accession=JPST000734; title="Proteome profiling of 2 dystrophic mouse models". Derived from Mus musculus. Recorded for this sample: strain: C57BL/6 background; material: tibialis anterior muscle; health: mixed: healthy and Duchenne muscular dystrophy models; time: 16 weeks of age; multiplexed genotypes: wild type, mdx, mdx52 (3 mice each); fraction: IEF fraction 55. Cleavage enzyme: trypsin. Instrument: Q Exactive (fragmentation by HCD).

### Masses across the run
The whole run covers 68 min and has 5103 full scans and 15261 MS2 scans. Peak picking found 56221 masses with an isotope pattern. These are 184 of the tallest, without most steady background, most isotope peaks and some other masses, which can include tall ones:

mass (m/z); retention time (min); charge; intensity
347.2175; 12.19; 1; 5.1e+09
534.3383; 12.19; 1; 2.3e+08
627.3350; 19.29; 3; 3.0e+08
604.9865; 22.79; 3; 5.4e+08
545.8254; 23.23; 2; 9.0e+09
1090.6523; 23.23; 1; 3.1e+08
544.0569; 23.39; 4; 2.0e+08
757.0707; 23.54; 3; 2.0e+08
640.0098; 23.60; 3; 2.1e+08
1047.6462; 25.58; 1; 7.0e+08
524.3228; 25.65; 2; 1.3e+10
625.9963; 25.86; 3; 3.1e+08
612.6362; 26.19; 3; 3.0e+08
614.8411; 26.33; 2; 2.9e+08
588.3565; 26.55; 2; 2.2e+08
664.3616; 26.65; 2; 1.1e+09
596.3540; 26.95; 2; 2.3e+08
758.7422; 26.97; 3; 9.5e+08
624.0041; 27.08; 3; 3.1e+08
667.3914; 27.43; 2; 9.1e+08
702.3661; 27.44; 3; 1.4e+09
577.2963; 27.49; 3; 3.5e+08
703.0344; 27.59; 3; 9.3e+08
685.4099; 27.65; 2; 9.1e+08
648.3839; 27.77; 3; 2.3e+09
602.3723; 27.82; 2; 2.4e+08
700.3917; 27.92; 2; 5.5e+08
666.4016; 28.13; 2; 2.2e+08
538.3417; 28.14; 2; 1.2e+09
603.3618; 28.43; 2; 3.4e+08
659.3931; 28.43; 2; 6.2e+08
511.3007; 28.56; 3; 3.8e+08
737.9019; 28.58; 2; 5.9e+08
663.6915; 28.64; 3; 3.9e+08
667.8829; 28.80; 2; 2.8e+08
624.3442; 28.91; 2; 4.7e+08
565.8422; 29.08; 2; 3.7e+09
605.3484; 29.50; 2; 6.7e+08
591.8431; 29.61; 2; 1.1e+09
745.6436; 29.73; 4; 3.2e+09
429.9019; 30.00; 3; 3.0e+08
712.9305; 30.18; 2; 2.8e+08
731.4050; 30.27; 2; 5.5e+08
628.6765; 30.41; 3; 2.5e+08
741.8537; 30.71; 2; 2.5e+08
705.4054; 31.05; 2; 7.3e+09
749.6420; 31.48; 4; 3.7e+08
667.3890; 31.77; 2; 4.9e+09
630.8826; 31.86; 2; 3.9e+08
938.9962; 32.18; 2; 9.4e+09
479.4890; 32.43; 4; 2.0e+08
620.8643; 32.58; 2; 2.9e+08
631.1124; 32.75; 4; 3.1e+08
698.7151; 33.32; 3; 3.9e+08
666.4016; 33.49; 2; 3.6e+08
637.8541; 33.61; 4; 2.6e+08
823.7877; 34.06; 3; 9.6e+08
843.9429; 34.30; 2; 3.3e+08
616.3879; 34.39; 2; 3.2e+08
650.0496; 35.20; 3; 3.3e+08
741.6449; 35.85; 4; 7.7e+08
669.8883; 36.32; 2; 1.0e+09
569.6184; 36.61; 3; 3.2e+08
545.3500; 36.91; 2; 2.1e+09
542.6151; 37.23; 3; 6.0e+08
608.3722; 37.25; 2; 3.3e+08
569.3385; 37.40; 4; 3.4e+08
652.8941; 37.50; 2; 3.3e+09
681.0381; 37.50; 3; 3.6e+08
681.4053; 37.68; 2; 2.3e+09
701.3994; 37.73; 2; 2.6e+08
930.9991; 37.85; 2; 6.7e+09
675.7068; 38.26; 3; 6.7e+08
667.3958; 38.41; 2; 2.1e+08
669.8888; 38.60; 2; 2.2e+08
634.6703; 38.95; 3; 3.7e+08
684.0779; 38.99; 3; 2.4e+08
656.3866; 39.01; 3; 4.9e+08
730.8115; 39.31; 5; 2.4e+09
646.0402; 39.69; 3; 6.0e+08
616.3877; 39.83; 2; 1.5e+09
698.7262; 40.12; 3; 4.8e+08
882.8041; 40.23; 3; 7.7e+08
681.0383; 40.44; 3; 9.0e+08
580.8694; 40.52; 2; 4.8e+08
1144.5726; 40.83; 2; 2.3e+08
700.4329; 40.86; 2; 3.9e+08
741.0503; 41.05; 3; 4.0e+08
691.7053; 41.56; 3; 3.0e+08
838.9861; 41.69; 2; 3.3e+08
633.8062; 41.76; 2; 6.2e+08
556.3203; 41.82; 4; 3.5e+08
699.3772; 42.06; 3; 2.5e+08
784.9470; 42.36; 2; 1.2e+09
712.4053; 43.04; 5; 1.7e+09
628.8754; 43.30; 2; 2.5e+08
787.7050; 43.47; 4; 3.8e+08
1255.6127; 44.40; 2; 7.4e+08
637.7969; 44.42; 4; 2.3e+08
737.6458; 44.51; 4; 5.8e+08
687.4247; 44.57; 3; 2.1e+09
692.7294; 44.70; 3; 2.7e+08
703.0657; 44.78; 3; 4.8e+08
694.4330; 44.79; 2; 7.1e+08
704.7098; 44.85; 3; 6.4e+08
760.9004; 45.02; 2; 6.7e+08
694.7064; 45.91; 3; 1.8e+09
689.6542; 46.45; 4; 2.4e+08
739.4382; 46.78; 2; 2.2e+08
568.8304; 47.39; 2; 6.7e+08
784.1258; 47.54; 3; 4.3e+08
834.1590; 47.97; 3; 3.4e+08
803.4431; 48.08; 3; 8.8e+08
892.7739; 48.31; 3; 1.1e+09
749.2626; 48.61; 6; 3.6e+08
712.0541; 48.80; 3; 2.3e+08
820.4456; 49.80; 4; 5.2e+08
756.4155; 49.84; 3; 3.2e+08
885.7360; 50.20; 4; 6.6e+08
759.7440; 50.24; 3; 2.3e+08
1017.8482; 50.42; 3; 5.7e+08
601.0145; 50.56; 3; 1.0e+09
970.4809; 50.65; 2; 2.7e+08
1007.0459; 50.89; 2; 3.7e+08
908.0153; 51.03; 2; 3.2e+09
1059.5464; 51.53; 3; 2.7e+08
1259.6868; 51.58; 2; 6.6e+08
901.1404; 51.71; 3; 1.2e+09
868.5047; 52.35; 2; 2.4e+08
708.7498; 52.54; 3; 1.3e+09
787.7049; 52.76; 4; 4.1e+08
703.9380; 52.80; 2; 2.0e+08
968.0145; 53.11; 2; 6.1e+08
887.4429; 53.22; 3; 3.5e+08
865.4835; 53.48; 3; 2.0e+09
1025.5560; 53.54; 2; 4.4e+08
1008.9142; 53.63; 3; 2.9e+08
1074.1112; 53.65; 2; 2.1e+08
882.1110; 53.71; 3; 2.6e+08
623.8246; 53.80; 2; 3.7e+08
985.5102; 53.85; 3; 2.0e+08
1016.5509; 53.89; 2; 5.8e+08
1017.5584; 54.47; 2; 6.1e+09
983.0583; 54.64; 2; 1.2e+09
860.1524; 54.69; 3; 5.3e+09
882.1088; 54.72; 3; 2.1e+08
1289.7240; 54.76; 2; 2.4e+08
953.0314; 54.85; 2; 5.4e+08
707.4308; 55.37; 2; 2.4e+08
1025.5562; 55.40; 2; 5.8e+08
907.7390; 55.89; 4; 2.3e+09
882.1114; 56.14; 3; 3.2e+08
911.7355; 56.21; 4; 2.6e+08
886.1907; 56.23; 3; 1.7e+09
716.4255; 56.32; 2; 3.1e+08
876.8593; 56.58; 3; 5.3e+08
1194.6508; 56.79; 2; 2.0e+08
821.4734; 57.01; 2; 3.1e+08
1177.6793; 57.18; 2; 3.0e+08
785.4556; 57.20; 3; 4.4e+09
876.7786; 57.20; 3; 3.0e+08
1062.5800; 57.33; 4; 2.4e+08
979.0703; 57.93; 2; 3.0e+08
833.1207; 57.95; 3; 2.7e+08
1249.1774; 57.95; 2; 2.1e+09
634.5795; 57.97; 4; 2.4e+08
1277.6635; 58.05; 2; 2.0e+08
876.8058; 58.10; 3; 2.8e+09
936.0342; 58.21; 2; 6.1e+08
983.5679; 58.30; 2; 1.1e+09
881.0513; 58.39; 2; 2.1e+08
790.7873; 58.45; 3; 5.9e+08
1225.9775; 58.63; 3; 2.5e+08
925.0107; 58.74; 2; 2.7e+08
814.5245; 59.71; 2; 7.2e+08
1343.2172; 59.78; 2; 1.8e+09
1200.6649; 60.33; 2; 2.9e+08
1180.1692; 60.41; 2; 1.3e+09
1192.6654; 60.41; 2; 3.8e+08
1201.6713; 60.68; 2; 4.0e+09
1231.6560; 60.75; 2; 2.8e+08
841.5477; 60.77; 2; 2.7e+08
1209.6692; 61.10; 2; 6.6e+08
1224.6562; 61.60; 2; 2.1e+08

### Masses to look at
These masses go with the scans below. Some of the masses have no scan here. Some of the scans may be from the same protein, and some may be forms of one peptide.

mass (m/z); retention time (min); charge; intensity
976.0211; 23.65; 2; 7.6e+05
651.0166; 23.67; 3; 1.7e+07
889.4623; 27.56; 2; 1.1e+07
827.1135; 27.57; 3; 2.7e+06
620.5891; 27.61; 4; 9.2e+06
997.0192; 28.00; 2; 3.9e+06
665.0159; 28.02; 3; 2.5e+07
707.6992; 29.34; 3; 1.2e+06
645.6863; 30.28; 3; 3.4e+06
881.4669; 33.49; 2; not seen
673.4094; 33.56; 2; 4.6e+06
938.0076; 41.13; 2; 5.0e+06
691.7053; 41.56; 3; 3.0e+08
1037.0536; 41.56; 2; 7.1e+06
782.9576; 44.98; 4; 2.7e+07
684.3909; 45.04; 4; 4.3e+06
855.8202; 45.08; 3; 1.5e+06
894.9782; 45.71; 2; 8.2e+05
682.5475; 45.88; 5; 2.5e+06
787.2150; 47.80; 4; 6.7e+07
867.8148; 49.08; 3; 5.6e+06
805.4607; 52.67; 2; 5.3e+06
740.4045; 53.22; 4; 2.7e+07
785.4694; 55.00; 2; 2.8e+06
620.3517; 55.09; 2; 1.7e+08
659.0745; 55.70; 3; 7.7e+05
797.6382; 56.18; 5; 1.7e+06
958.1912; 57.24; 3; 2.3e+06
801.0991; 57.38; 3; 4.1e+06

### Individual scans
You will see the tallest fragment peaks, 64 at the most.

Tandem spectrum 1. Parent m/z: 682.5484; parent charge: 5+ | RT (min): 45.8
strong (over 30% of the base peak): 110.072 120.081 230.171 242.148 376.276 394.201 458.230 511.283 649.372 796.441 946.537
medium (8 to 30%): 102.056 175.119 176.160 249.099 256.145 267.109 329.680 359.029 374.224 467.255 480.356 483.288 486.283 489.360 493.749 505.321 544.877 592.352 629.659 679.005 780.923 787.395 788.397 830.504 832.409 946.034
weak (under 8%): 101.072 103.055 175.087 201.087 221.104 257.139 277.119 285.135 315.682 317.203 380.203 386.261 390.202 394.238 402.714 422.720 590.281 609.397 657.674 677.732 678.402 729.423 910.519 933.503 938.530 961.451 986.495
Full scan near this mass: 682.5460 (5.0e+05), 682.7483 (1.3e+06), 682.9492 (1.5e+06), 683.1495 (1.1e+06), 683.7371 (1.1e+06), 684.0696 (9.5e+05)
Fragment annotation:
ion	m/z
Imm-F	120.081
Imm-H	110.072
tag ion	230.171
b3	511.283
y4	649.372
y1	376.276
b6++	458.230
y5	796.441
b5++	394.201
b3++	256.145
a3	483.288
b2	374.224
b7++	493.749
b4++	329.680
y3	592.352
y6++	467.255
b13+++	629.659
y2	505.321
b5	787.395
Imm-E	102.056
b9+++	486.283
internal EH-H2O	249.099
internal EH	267.109
internal FE	277.119
internal HF	285.135
y6	933.503
b1	317.203
Imm-Q	101.072
internal AE	201.087
internal HF-CO	257.139
b7	986.495
Candidate: (+229.16)-SGHFEQAIK(+229.16)EGEDM(+15.99)IAEEHFGSEK(+229.16)
Estimated confidence: almost certain
Protein: Spectrin beta chain, non-erythrocytic 1 (Sptbn1, Q62261)

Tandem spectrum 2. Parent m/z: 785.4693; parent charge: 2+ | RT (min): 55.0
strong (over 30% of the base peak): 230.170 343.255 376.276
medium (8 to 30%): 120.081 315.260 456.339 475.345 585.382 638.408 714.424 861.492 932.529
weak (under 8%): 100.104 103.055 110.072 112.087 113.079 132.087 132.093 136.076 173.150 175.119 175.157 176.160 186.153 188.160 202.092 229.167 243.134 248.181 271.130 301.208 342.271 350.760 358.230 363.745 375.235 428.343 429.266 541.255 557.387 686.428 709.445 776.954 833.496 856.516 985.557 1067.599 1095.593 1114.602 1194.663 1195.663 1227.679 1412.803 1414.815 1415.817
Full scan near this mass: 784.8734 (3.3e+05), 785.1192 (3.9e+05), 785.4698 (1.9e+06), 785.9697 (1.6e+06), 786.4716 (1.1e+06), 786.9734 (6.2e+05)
Fragment annotation:
ion	m/z
tag ion	230.170
b1	343.255
y1	376.276
a1	315.260
b4	714.424
b6	932.529
b2	456.339
y2	475.345
b3	585.382
b5	861.492
y3	638.408
Imm-F	120.081
y4	709.445
Imm-Y	136.076
b7	1095.593
y5	856.516
y6	985.557
a4	686.428
y8	1227.679
y7	1114.602
a5	833.496
a2	428.343
a3	557.387
internal IE	243.134
a7	1067.599
b8 isotope	1195.663
b8	1194.663
precursor-NH3++	776.954
Candidate: (+229.16)-IIEEFAYVK(+229.16)
Estimated confidence: almost certain
Protein: Cytochrome P450 2U1 (Cyp2u1, Q9CX98)

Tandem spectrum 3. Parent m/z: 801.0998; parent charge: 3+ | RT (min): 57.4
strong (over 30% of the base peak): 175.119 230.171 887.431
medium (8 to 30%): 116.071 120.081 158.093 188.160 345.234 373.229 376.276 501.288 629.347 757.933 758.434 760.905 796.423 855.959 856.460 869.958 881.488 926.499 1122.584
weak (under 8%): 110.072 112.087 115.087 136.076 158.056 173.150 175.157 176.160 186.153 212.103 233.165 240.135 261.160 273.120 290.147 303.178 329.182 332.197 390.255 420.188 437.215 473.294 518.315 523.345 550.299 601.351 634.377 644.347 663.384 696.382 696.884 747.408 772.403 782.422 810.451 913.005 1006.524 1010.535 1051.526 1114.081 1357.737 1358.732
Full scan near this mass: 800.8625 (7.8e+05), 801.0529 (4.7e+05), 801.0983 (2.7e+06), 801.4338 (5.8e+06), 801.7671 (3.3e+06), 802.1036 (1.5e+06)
Fragment annotation:
ion	m/z
tag ion	230.171
y1	175.119
b5	887.431
Imm-F	120.081
b1	373.229
y10++ isotope	758.434
y10++	757.933
b10++	869.958
b2	501.288
b3	629.347
b9++	796.423
a1	345.234
y1-NH3	158.093
b8++	760.905
y7	881.488
b11++	926.499
b7++ isotope	696.884
Imm-R-NH3	112.087
y2-NH3	273.120
b7++	696.382
y4	550.299
y8	1010.535
y3	437.215
a2	473.294
y3-NH3	420.188
internal FL-CO	233.165
b4	772.403
y6	810.451
a3	601.351
y2	290.147
y5	663.384
b14++	1114.081
internal FK(+229.16)E	634.377
y5++	332.197
y14-NH3++	1006.524
internal FL	261.160
Candidate: (+229.16)-E(+14.02)QQE(+14.02)DFK(+229.16)EAFLLFDR
Estimated confidence: highly likely
Protein: Myosin light chain 1/3, skeletal muscle isoform (Myl1, P05977)

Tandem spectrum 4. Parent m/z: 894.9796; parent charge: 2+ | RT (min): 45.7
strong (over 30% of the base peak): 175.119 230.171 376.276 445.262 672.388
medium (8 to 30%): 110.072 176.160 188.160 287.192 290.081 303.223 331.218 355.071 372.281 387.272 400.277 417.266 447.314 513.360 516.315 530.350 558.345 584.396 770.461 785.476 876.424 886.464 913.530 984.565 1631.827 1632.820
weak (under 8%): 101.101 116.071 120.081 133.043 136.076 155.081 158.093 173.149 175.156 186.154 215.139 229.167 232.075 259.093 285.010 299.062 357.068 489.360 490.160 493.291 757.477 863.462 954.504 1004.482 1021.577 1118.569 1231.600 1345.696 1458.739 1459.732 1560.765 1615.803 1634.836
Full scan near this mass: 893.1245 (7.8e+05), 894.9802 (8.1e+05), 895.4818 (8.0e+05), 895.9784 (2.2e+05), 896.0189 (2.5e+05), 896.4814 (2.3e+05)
Fragment annotation:
ion	m/z
tag ion	230.171
y1	175.119
b4	672.388
b2	445.262
b3	558.345
b6	913.530
b1	331.218
y4	516.315
precursor-NH3++	886.464
b5	785.476
a3	530.350
b7	984.565
y3	387.272
a1	303.223
y7	876.424
a2	417.266
internal C(+57.02)E	290.081
y1-NH3	158.093
y12 isotope	1459.732
y8	1004.482
internal AC(+57.02)	232.075
internal EE	259.093
Imm-C(cam)	133.043
internal AC(+57.02)EE	490.160
y10	1231.600
a5	757.477
y12	1458.739
Candidate: (+229.16)-TNINLQAC(+57.02)EELVR
Estimated confidence: almost certain
Protein: WD repeat and FYVE domain-containing protein 3 (Wdfy3, Q6VNB8)

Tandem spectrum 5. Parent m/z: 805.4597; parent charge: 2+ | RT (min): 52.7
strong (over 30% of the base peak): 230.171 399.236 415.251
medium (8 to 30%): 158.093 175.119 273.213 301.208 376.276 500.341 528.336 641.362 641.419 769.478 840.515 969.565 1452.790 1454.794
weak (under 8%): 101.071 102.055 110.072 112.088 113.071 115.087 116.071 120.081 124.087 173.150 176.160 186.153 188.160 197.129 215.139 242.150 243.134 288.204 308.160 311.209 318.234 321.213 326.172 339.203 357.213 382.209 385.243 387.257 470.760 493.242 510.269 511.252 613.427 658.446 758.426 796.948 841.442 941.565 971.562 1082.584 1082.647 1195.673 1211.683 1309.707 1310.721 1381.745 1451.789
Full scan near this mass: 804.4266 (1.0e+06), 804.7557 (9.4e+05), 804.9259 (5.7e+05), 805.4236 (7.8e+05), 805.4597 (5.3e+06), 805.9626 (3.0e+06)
Fragment annotation:
ion	m/z
y3	399.236
tag ion	230.171
b2	415.251
b3	528.336
y1	175.119
b4	641.419
y1-NH3	158.093
b7	969.565
a3	500.341
b1	301.208
b5	769.478
a1	273.213
y5	641.362
b6	840.515
a2	387.257
Imm-R-NH3	112.088
y3-NH3	382.209
y9	1082.584
a4	613.427
a7	941.565
y4-NH3	511.252
y11 isotope	1310.721
precursor-NH3++	796.948
y11	1309.707
y7	841.442
b9	1211.683
y10	1195.673
y4-H2O	510.269
Imm-E	102.055
internal EI	243.134
b8	1082.647
Imm-Q	101.071
y2	288.204
internal EI-CO	215.139
internal LQ	242.150
Candidate: (+229.16)-ANLLQAEIEE(-18.01)LR
Estimated confidence: highly likely
Protein: Myosin-1 (Myh1, Q5SX40) (or a close relative)

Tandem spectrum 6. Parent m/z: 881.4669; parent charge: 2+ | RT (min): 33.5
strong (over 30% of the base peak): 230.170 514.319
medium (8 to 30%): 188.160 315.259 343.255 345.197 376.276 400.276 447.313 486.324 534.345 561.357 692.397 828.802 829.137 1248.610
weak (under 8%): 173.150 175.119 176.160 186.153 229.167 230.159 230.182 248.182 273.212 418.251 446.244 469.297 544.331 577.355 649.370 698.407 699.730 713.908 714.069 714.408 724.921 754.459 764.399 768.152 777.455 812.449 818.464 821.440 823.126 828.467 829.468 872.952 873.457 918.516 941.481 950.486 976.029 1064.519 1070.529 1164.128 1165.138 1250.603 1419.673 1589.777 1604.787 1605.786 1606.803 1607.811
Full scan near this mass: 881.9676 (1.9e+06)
Fragment annotation:
ion	m/z
tag ion	230.170
b3	514.319
y1	376.276
b1	343.255
a3	486.324
b2	400.276
y2	447.313
a1	315.259
y4	692.397
y3	561.357
y9	1248.610
precursor-NH3++ isotope	873.457
y5	821.440
b6	812.449
b7	941.481
precursor-NH3++	872.952
b8	1070.529
y7	1064.519
y6	950.486
b5	698.407
y11	1419.673
y3-NH3	544.331
Candidate: (+229.16)-LGNPSNEEMNAK(+229.16)
Estimated confidence: almost certain
Protein: Myosin light chain 1/3, skeletal muscle isoform (Myl1, P05977)

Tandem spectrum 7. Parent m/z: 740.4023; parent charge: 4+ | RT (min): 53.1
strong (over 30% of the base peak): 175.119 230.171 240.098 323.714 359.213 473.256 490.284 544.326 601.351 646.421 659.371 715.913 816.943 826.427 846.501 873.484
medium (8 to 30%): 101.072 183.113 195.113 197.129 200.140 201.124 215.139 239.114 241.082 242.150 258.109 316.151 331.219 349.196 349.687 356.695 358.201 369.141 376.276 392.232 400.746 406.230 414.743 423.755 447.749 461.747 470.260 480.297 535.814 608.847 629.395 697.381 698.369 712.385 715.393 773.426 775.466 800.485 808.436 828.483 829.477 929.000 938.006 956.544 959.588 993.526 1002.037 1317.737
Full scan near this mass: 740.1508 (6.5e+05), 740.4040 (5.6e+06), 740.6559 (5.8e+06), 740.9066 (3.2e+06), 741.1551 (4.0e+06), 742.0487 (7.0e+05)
Fragment annotation:
ion	m/z
y13++	816.943
y11++	715.913
tag ion	230.171
b3	601.351
y14++	873.484
y10++	659.371
y4	646.421
internal QE-H2O	240.098
y6	846.501
y1	175.119
y4++	323.714
y8++	544.326
y12++	773.426
b4-NH3++	349.687
b4	715.393
y15++	938.006
y16-NH3++	993.526
y9++	608.847
b4-H2O++	349.196
internal QE	258.109
y6-NH3	829.477
b5	828.483
b6-NH3++	470.260
Imm-Q	101.072
b4++	358.201
b5++	414.743
y7	959.588
internal ISD	316.151
internal LT-H2O	197.129
b6	956.544
internal LQ	242.150
y9+++	406.230
y15-H2O++	929.000
y5	775.466
y4-NH3	629.395
internal IS-H2O	183.113
internal LT	215.139
y7++	480.297
y16++	1002.037
y10	1317.737
a5	800.485
b4-NH3	698.369
internal IS	201.124
y8-NH3++	535.814
y6++	423.755
y13-NH3++	808.436
b4-H2O	697.381
Candidate: ENK(+229.16)NLQQEISDLTEQIAEGGK(+229.16)R
Estimated confidence: almost certain
Protein: Myosin-1 (Myh1, Q5SX40) (or a close relative)

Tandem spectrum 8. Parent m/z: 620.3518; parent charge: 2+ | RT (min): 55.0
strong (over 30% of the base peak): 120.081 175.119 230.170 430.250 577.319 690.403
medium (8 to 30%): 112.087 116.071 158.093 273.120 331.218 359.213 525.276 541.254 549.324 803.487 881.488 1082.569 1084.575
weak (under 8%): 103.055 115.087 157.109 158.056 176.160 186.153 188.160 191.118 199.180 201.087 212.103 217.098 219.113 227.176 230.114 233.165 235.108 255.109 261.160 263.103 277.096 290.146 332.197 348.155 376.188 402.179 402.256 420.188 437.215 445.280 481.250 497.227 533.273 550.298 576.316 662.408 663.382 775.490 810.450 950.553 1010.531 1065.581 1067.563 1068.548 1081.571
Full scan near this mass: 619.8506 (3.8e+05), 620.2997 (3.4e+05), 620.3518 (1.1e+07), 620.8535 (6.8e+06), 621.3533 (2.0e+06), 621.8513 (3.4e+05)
Compared with scan 3, the neutral mass is about 1161.59 Da lighter. Shared peaks include that scan's y1, y2, y3, y4, y5, y5++, y6 and y7.
Fragment annotation:
ion	m/z
y1	175.119
b3	577.319
b4	690.403
Imm-F	120.081
b2	430.250
tag ion	230.170
b1	359.213
b5	803.487
a1	331.218
y1-NH3	158.093
y7	881.488
a3	549.324
y2-NH3	273.120
Imm-R-NH3	112.087
y3-NH3	420.188
y5++	332.197
a2	402.256
a4	662.408
b7	1065.581
internal AF	219.113
internal FL	261.160
internal FD	263.103
internal FL-CO	233.165
y1-H2O	157.109
y3	437.215
y2	290.146
y6	810.450
y4-NH3	533.273
internal FD-CO	235.108
y4	550.298
internal LL	227.176
y5	663.382
internal AF-CO	191.118
b6	950.553
internal LFD	376.188
a5	775.490
internal AFLL	445.280
internal LL-CO	199.180
Candidate: (+229.16)-EAFLLFDR
Estimated confidence: almost certain
Protein: Myosin light chain 1/3, skeletal muscle isoform (Myl1, P05977) (or a close relative)

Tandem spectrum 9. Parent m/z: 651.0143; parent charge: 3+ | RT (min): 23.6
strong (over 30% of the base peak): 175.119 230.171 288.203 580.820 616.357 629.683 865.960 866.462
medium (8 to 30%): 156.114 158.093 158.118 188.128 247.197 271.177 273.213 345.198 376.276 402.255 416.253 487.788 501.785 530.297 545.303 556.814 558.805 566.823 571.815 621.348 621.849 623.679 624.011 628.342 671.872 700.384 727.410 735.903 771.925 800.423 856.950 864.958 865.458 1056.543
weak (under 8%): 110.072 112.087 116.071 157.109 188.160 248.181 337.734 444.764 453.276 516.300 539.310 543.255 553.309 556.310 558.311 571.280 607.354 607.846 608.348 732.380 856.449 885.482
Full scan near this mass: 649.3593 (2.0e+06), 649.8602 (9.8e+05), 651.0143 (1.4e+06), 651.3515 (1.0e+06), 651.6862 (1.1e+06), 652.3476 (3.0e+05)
Fragment annotation:
ion	m/z
y2	288.203
precursor-CH4SO+++	629.683
tag ion	230.171
y1	175.119
b7++	580.820
b1	345.198
y6-CH4SO	628.342
b5++	501.785
b3++	416.253
b7-H2O++	571.815
y1-NH3	158.093
y5	545.303
b6++	530.297
y2-NH3	271.177
y7-CH4SO	727.410
b8-H2O++ isotope	621.849
y11-CH4SO	1056.543
b8-H2O++	621.348
y9-CH4SO	885.482
Imm-R-NH3	112.087
b4++	444.764
b10++	732.380
y1-H2O	157.109
Candidate: (+229.16)-DK(+229.16)EGNGTVM(+15.99)GAELR
Estimated confidence: highly likely
Alternative assignments: (+229.16)-DK(+229.16)EGNGTVM(+15.99)GAEIR (less likely)
Protein: Myosin light chain 1/3, skeletal muscle isoform (Myl1, P05977) (or a close relative)

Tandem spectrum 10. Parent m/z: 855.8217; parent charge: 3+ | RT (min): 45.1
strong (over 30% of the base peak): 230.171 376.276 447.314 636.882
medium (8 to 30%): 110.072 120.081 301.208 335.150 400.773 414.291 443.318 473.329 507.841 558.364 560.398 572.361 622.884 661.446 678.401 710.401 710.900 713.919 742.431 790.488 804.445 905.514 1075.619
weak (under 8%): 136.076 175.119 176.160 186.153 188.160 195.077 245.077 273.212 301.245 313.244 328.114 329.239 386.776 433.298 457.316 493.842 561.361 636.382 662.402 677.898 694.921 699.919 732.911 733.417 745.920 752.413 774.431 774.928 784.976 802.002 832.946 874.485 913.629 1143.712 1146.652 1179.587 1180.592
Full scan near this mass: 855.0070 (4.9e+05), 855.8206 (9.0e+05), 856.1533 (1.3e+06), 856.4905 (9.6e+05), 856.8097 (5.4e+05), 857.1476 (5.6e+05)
Fragment annotation:
ion	m/z
tag ion	230.171
y2	447.314
b7++	636.882
y1	376.276
b6++	572.361
y4	661.446
y6	905.514
y3	560.398
b5++	507.841
b8++ isotope	710.900
b8++	710.401
y5	790.488
y8	1075.619
b3++	400.773
b9++	745.920
b10++ isotope	774.928
a1	301.245
b10++	774.431
b4++	457.316
b1	329.239
b6	1143.712
internal DE	245.077
b4	913.629
y9	1146.652
Candidate: (+229.16)-VK(+229.16)NLTEEM(+15.99)AGLDETIAK(+229.16)
Estimated confidence: almost certain
Protein: Myosin-1 (Myh1, Q5SX40) (or a close relative)

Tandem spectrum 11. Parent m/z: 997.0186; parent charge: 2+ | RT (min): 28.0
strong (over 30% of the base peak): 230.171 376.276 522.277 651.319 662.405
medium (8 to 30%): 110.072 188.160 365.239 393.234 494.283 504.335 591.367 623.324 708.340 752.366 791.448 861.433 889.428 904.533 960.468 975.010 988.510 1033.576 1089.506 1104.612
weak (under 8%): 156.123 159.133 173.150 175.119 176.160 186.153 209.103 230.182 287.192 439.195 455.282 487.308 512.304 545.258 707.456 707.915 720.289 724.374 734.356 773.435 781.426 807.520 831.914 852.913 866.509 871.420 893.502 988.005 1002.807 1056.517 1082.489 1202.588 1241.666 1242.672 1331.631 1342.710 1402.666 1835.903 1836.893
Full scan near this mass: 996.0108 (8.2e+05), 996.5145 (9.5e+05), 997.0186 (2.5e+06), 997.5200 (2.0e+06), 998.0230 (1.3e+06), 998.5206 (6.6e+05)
Fragment annotation:
ion	m/z
tag ion	230.171
b2	522.277
b3	651.319
y4	662.405
y1	376.276
y3	591.367
b5	889.428
b4	752.366
b1	393.234
b7	1089.506
precursor-NH3++	988.510
y6	904.533
a1	365.239
a3	623.324
y7	1033.576
y8	1104.612
y5	791.448
y2	504.335
a5	861.433
b6	960.468
a2	494.283
Imm-H	110.072
precursor-H2O++	988.005
b4-H2O	734.356
y9 isotope	1242.672
b9	1331.631
a4	724.374
b5-H2O	871.420
y9	1241.666
b8	1202.588
b7++	545.258
y10	1342.710
y2-NH3	487.308
y5-H2O	773.435
b10	1402.666
internal HA	209.103
internal ETHA	439.195
Candidate: (+229.16)-YEETHAELEASQK(+229.16)
Estimated confidence: almost certain
Protein: Myosin-1 (Myh1, Q5SX40) (or a close relative)

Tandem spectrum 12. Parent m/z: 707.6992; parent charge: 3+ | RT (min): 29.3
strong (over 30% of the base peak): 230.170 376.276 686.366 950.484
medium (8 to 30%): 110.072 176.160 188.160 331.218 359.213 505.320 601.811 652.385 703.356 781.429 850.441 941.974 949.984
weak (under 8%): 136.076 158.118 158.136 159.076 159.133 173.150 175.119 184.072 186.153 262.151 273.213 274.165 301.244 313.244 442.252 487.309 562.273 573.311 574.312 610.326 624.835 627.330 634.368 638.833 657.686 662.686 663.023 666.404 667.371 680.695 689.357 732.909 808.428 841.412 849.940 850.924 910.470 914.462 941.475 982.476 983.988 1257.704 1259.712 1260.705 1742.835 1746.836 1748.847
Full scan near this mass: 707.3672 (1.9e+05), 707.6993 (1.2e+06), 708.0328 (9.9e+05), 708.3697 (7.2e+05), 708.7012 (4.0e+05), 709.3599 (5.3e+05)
Fragment annotation:
ion	m/z
tag ion	230.170
precursor-CH4SO+++	686.366
y1	376.276
b1	359.213
a1	331.218
y3	652.385
y4	781.429
y2	505.320
y5	910.470
y9++	808.428
y2-H2O	487.309
b2-CH4SO	442.252
b4-CH4SO	627.330
y6++	634.368
Candidate: (+229.16)-EM(+15.99)ANM(+31.99)K(+229.16)EEFEK(+229.16)
Estimated confidence: highly likely
Protein: Myosin-1 (Myh1, Q5SX40)

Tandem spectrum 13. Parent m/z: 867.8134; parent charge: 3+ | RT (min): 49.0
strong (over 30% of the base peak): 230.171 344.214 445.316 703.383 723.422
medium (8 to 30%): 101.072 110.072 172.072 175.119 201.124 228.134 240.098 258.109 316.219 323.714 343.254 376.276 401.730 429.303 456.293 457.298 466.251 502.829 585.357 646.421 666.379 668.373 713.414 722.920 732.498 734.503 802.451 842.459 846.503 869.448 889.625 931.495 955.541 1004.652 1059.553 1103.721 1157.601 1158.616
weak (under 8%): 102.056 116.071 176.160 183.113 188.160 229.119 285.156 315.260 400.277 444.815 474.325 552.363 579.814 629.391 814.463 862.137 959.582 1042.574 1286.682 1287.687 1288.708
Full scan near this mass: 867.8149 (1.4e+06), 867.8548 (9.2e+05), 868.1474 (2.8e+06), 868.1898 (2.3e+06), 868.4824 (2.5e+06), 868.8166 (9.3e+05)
Against scan 7, the neutral mass is about 357.16 Da lighter. Recurring here: that scan's y1, y4, y4++, y6 and y7.
Fragment annotation:
ion	m/z
tag ion	230.171
b1	344.214
y11++ isotope	723.422
b5	842.459
y11++	722.920
b3	585.357
b2	457.298
internal AEG-H2O	240.098
y4++	323.714
y6	846.503
y1	175.119
b4	713.414
b6	955.541
a2	429.303
y4	646.421
internal AEG	258.109
Imm-Q	101.072
b8	1157.601
a1	316.219
y10++	666.379
Imm-E	102.056
y7	959.582
precursor-NH3+++	862.137
b7	1042.574
a5	814.463
y4-NH3	629.391
Candidate: (+229.16)-NLQQEISDLTE(+14.02)QIAEGGK(+229.16)R
Estimated confidence: highly likely
Protein: Myosin-1 (Myh1, Q5SX40) (or a close relative)

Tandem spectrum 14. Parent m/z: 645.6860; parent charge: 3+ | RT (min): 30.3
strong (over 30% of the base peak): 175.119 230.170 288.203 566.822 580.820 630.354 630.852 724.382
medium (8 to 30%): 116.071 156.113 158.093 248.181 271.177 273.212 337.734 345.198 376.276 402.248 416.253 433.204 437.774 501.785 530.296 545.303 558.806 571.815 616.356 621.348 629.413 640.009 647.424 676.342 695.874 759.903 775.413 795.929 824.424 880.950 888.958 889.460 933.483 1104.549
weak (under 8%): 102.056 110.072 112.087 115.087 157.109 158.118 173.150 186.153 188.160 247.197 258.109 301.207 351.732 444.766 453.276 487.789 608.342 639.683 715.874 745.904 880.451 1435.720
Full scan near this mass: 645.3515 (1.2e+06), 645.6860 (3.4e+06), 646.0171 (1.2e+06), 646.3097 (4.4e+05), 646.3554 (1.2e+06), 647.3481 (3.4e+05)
Compared with scan 9, this peptide measures about 15.98 Da lighter. The peaks in common include that scan's b3++, b4++, b5++, b6++, b7++, y1, y2 and y5. Shifted by that mass, divided by the ion's charge: scan 9's b10++ to 724.382.
Fragment annotation:
ion	m/z
y2	288.203
y1	175.119
tag ion	230.170
b7++	580.820
b8++ isotope	630.852
b8++	630.354
b10++	724.382
b7-H2O++	571.815
b1	345.198
y1-NH3	158.093
b5++	501.785
b6++	530.296
y2-NH3	271.177
y5	545.303
b9++	695.874
y6	676.342
b11++	759.903
b3++	416.253
precursor-NH3+++	640.009
y13++	795.929
y11	1104.549
b12++	824.424
b8-H2O++	621.348
y7	775.413
y9	933.483
Imm-R-NH3	112.087
Imm-E	102.056
b2++	351.732
precursor-H2O+++	639.683
internal GAE	258.109
b4++	444.766
b10-NH3++	715.874
y1-H2O	157.109
Candidate: (+229.16)-DK(+229.16)EGNGTVMGAELR
Estimated confidence: highly likely
Alternative assignments: (+229.16)-DK(+229.16)EGNGTVMGAEIR (less likely)
Protein: Myosin light chain 1/3, skeletal muscle isoform (Myl1, P05977) (or a close relative)

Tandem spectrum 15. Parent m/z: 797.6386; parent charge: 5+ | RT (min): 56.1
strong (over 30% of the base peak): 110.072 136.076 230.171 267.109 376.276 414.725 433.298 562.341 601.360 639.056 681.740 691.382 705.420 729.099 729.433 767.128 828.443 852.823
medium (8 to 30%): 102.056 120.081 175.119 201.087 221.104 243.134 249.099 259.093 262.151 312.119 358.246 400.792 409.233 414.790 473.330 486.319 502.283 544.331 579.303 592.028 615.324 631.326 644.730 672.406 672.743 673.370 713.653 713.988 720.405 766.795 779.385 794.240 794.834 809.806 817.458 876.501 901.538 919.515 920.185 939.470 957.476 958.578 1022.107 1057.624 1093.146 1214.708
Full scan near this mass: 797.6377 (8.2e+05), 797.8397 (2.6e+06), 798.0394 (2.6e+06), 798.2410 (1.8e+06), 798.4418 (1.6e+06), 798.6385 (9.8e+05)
Fragment annotation:
ion	m/z
b13+++ isotope	729.433
y3	562.341
Imm-H	110.072
y4	691.382
tag ion	230.171
y2	433.298
b11+++	681.740
b12+++	705.420
b13+++	729.099
b9+++	601.360
y5	828.443
y5++	414.725
b10+++	639.056
y1	376.276
b16+++	852.823
b14+++ isotope	767.128
internal EH	267.109
b15+++	809.806
b13++	1093.146
internal EL	243.134
internal EA	201.087
Imm-E	102.056
b11++	1022.107
b12++	1057.624
b14+++	766.795
b9++	901.538
internal EH-H2O	249.099
b3++	414.790
b2++	358.246
y8++	579.303
y3-H2O	544.331
internal EE	259.093
b18+++	919.515
y4-H2O	673.370
precursor-NH3^5	794.240
y6-H2O	939.470
b4++	486.319
y12++	779.385
b17+++	876.501
Candidate: (+229.16)-K(+229.16)QIE(+14.02)QEK(+229.16)SELQAALEEAEASLEHEEGK(+229.16)
Estimated confidence: more likely than not
Alternative assignments: (+229.16)-K(+229.16)QIEQEK(+229.16)SE(+14.02)LQAALEEAEASLEHEEGK(+229.16) (less likely)
Protein: Myosin-1 (Myh1, Q5SX40)

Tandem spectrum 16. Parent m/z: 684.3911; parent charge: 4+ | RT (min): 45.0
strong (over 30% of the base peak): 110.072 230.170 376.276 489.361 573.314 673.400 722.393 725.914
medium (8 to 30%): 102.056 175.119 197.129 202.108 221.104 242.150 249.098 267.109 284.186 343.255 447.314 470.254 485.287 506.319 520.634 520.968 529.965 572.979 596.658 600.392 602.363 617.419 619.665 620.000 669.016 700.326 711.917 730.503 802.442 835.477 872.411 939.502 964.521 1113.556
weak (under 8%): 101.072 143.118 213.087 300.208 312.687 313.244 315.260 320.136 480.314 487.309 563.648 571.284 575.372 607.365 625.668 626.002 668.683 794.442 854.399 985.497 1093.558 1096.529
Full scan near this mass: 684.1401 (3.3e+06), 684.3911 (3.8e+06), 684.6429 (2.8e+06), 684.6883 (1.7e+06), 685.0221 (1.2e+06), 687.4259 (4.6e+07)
Fragment annotation:
ion	m/z
y1	376.276
tag ion	230.170
Imm-H	110.072
y2	489.361
b4	722.393
b8++	725.914
b10+++ isotope	573.314
b10+++	572.979
y3	617.419
y3-NH3	600.392
b1	343.255
b9+++	529.965
b11+++	596.658
internal HE	267.109
internal HE-H2O	249.098
b5	835.477
Imm-E	102.056
b2	506.319
b6	964.521
b13+++ isotope	669.016
y4	730.503
internal LQ	242.150
Imm-Q	101.072
a1	315.260
b12+++ isotope	626.002
b13+++	668.683
internal EK(+229.16)	487.309
b7	1093.558
b9++	794.442
b3	607.365
b12+++	625.668
Candidate: (+229.16)-LYTDLEEK(+229.16)HEASELQIK(+229.16) isolated at M+1
Estimated confidence: almost certain
Protein: Thyroid hormone receptor interactor 11 (Trip11, B2RY51)

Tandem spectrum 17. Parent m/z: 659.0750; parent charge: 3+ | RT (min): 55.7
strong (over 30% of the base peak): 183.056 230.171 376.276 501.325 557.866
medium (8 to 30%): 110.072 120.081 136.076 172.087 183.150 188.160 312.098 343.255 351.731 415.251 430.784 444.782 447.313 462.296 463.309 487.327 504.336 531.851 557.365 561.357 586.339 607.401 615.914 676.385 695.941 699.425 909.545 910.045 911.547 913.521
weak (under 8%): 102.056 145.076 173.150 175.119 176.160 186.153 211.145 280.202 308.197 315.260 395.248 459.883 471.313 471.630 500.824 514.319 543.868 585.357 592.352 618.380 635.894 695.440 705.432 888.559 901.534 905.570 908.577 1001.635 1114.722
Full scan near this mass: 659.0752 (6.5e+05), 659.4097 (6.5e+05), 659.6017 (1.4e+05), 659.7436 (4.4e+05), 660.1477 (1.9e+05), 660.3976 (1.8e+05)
Fragment annotation:
ion	m/z
tag ion	230.171
y1	376.276
y5++	531.851
b3	586.339
y2	463.309
b1	343.255
b6	913.521
y8++ isotope	695.941
b4	699.425
a1	315.260
y8++	695.440
y3	592.352
b7++	635.894
y4	705.432
b2	471.313
Candidate: (+229.16)-LQDLVDK(+229.16)LQ(+0.98)SK(+229.16)
Estimated confidence: almost certain
Protein: Myosin-1 (Myh1, Q5SX40)

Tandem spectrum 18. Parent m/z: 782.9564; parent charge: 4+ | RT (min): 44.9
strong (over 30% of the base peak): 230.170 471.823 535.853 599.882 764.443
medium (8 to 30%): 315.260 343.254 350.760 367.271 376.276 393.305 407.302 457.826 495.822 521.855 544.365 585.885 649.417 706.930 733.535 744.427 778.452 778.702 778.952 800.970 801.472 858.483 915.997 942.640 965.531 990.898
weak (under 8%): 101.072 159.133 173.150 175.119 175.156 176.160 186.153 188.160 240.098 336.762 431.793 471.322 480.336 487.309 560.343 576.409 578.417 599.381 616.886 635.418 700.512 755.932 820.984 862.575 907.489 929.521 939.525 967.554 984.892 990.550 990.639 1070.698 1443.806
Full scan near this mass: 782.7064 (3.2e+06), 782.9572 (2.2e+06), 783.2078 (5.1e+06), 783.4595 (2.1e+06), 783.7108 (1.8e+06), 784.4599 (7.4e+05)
Fragment annotation: -
Candidate: not identified

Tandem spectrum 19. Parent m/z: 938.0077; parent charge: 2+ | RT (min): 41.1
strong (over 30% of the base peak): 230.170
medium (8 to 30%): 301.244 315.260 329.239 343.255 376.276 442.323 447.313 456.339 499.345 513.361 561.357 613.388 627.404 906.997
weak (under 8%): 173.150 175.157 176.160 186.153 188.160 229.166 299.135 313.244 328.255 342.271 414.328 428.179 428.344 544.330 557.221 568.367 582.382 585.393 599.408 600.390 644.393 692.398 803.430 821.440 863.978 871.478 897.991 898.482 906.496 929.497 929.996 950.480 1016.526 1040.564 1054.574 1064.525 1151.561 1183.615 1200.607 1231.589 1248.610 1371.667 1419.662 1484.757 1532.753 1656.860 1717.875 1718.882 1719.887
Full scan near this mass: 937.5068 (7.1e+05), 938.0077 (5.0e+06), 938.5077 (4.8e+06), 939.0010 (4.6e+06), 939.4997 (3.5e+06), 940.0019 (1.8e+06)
Fragment annotation: -
Candidate: no peptide assigned

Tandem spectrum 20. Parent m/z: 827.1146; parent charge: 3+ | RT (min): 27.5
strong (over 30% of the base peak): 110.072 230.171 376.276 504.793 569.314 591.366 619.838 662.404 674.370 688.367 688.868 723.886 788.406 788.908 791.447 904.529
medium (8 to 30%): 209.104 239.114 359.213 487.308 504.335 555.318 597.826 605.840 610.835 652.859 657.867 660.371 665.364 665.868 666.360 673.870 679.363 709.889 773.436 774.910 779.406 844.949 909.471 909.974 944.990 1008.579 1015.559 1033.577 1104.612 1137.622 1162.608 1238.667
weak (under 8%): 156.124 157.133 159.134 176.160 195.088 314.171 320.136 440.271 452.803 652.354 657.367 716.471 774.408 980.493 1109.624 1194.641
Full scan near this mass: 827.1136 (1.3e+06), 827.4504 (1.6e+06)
Against scan 11, the neutral mass is about 486.30 Da heavier. Recurring here: that scan's y1, y2, y3, y4, y5, y6, y7 and y8. Shifted by that mass, divided by the ion's charge: that scan's b2 to 1008.579 (b4 here), b3 to 1137.622 (b5 here), b4 to 1238.667 (b6 here), b7++ to 788.406 (b9++ here).
Fragment annotation:
ion	m/z
tag ion	230.171
y1	376.276
y4	662.404
y3	591.366
b7++ isotope	688.868
b7++	688.367
b6++	619.838
Imm-H	110.072
b9++ isotope	788.908
y5	791.447
b8++	723.886
b9++	788.406
b5++	569.314
b4++	504.793
y6	904.529
y7	1033.577
b5	1137.622
y2	504.335
y8	1104.612
b7-H2O++	679.363
b10++	844.949
internal HA	209.104
b6	1238.667
b6-H2O++	610.835
b4	1008.579
b11++ isotope	909.974
b1	359.213
b9-H2O++	779.406
b12++	944.990
y2-NH3	487.308
y5-H2O	773.436
internal TH	239.114
b11++	909.471
y7-H2O	1015.559
b3++	440.271
a5	1109.624
internal AEL	314.171
b2	716.471
Candidate: (+229.16)-Q(+0.98)K(+229.16)YEETHAELEASQK(+229.16)
Estimated confidence: almost certain
Protein: Myosin-1 (Myh1, Q5SX40) (or a close relative)

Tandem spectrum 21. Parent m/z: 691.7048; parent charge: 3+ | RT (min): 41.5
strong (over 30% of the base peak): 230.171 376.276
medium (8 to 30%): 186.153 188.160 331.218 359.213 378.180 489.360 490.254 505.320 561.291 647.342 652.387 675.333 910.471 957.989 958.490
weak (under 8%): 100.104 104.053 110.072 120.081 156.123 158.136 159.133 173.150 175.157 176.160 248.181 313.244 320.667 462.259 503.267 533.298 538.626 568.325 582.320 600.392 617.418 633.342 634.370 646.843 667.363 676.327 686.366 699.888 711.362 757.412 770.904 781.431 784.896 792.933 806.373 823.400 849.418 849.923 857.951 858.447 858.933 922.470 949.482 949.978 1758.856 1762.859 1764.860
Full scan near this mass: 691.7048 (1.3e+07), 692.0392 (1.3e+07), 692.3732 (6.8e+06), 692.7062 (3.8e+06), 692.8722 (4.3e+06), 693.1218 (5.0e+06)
Against scan 12, this peptide measures about 47.98 Da lighter. Recurring here: scan 12's b1, y1, y2, y3, y4, y5 and y6++.
Fragment annotation:
ion	m/z
tag ion	230.171
y1	376.276
b1	359.213
a1	331.218
b4	675.333
b2	490.254
y3	652.387
y2	505.320
y5	910.471
b3	561.291
a4	647.342
y4	781.431
b6++	582.320
b8++	711.362
y10++ isotope	858.447
b10++ isotope	849.923
b5	806.373
b7++	646.843
Imm-M	104.053
a2	462.259
y6++	634.370
b10++	849.418
y10++	857.951
a3	533.298
y7++	699.888
Imm-F	120.081
b9++	784.896
Candidate: (+229.16)-EMANMK(+229.16)EEFEK(+229.16)
Estimated confidence: almost certain
Protein: Myosin-1 (Myh1, Q5SX40)

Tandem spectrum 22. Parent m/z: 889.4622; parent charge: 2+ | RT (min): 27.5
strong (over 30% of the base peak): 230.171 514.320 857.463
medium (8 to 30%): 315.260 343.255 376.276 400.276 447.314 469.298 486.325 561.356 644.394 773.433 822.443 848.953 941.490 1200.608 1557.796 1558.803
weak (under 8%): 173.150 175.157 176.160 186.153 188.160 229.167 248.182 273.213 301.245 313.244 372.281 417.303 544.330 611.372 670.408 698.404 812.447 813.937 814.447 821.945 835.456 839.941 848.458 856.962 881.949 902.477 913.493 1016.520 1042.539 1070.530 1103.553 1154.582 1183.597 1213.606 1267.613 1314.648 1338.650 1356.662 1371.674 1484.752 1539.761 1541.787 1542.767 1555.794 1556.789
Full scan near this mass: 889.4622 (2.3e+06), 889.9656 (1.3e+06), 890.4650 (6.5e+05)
Relative to scan 6, the neutral mass is about 15.99 Da heavier. Recurring here: that scan's b3, b5, b6, b7, b8, y1, y2 and y3.
Fragment annotation:
ion	m/z
tag ion	230.171
precursor-CH4SO++	857.463
b3	514.320
a3	486.325
b1	343.255
a1	315.260
y1	376.276
b2	400.276
y4-CH4SO	644.394
y9-CH4SO	1200.608
y2	447.314
y3	561.356
b7	941.490
y5-CH4SO	773.433
y11-CH4SO	1371.674
b6	812.447
b8	1070.530
b5	698.404
y7-CH4SO	1016.520
y6-CH4SO	902.477
b4	611.372
b10-CH4SO	1267.613
y3-NH3	544.330
a7	913.493
a5	670.408
a8	1042.539
y8-CH4SO	1103.553
b11-CH4SO	1338.650
y10-CH4SO	1314.648
a2	372.281
Candidate: (+229.16)-LGNPSNEEM(+15.99)NAK(+229.16)
Estimated confidence: almost certain
Protein: Myosin light chain 1/3, skeletal muscle isoform (Myl1, P05977)

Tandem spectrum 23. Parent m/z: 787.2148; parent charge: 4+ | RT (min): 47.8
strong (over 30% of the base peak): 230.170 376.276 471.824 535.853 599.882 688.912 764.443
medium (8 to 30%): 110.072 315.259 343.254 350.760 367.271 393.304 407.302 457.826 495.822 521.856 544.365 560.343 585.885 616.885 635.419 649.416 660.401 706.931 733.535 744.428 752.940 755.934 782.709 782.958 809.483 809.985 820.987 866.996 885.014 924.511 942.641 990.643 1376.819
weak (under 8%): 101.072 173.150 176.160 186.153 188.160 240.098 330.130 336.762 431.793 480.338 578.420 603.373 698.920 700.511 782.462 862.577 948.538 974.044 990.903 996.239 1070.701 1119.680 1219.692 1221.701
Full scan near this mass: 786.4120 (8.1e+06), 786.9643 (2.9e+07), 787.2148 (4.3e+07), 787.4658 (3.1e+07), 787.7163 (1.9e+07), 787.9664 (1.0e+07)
Fragment annotation:
ion	m/z
tag ion	230.170
b6++	599.882
b9++	764.443
b4++	471.824
b5++	535.853
y8++	688.912
y1	376.276
b8++	706.931
precursor-NH3++++	782.958
b7++	649.416
y4++	495.822
b2++	350.760
y2++	367.271
precursor-H2O++++	782.709
b1	343.254
b3++	407.302
y9-H2O++	744.428
a1	315.259
y2	733.535
b10++	820.987
b9-NH3++	755.934
b4	942.641
y7++	660.401
y5++	560.343
y6++	616.885
y4	990.643
y8	1376.819
b5	1070.701
y3	862.577
y3++	431.793
y5	1119.680
b2	700.511
internal VDD	330.130
Imm-Q	101.072
b13-H2O++	948.538
Candidate: (+229.16)-IK(+229.16)LEQQVDDLEGSLEQEK(+229.16)K(+229.16)
Estimated confidence: highly likely
Protein: Myosin-1 (Myh1, Q5SX40) (or a close relative)

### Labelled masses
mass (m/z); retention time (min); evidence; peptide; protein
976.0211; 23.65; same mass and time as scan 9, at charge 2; (+229.16)-DK(+229.16)EGNGTVM(+15.99)GAELR; Myl1 (or a close relative)
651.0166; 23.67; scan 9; (+229.16)-DK(+229.16)EGNGTVM(+15.99)GAELR; Myl1 (or a close relative)
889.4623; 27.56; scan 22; (+229.16)-LGNPSNEEM(+15.99)NAK(+229.16); Myl1
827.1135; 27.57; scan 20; (+229.16)-Q(+0.98)K(+229.16)YEETHAELEASQK(+229.16); Myh1 (or a close relative)
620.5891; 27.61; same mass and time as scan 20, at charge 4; (+229.16)-Q(+0.98)K(+229.16)YEETHAELEASQK(+229.16); Myh1 (or a close relative)
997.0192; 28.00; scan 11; (+229.16)-YEETHAELEASQK(+229.16); Myh1 (or a close relative)
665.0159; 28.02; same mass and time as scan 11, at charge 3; (+229.16)-YEETHAELEASQK(+229.16); Myh1 (or a close relative)
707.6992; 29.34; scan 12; (+229.16)-EM(+15.99)ANM(+31.99)K(+229.16)EEFEK(+229.16); Myh1
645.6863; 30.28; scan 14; (+229.16)-DK(+229.16)EGNGTVMGAELR; Myl1 (or a close relative)
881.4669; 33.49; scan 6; (+229.16)-LGNPSNEEMNAK(+229.16); Myl1
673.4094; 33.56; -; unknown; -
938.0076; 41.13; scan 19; unknown; -
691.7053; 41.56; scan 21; (+229.16)-EMANMK(+229.16)EEFEK(+229.16); Myh1
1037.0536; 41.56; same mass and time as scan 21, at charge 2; (+229.16)-EMANMK(+229.16)EEFEK(+229.16); Myh1
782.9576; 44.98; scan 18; unknown; -
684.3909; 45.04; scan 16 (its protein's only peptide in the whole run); (+229.16)-LYTDLEEK(+229.16)HEASELQIK(+229.16) isolated at M+1; Trip11 (rests on one peptide)
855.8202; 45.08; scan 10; (+229.16)-VK(+229.16)NLTEEM(+15.99)AGLDETIAK(+229.16); Myh1 (or a close relative)
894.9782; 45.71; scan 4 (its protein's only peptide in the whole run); (+229.16)-TNINLQAC(+57.02)EELVR; Wdfy3 (rests on one peptide)
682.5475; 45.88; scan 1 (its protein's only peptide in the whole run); (+229.16)-SGHFEQAIK(+229.16)EGEDM(+15.99)IAEEHFGSEK(+229.16); Sptbn1 (rests on one peptide)
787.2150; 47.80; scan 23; (+229.16)-IK(+229.16)LEQQVDDLEGSLEQEK(+229.16)K(+229.16); Myh1 (or a close relative)
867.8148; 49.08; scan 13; (+229.16)-NLQQEISDLTE(+14.02)QIAEGGK(+229.16)R; Myh1 (or a close relative)
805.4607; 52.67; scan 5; (+229.16)-ANLLQAEIEE(-18.01)LR; Myh1 (or a close relative)
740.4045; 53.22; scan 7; ENK(+229.16)NLQQEISDLTEQIAEGGK(+229.16)R; Myh1 (or a close relative)
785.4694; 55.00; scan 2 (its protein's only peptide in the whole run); (+229.16)-IIEEFAYVK(+229.16); Cyp2u1 (rests on one peptide)
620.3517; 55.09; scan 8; (+229.16)-EAFLLFDR; Myl1 (or a close relative)
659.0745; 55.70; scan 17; (+229.16)-LQDLVDK(+229.16)LQ(+0.98)SK(+229.16); Myh1
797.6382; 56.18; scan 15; (+229.16)-K(+229.16)QIE(+14.02)QEK(+229.16)SELQAALEEAEASLEHEEGK(+229.16) (site uncertain); Myh1
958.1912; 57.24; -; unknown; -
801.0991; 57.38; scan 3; (+229.16)-E(+14.02)QQE(+14.02)DFK(+229.16)EAFLLFDR; Myl1

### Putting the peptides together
- Scans 3, 6, 8, 9, 14 and 22: 4 peptides of Myosin light chain 1/3, skeletal muscle isoform (Myl1, P05977). These scans cover residues 44-58, 89-100 and 134-147 of its 188 residues. 2 of the peptides could also come from a close relative.
- Scans 5, 7, 10, 11, 12, 13, 15, 17, 20, 21 and 23: 10 peptides of Myosin-1 (Myh1, Q5SX40). These scans cover residues 855-865, 982-998, 1032-1050, 1465-1479, 1508-1529, 1538-1564, 1685-1696 and 1871-1881 of its 1942 residues. 7 of the peptides could also come from a close relative.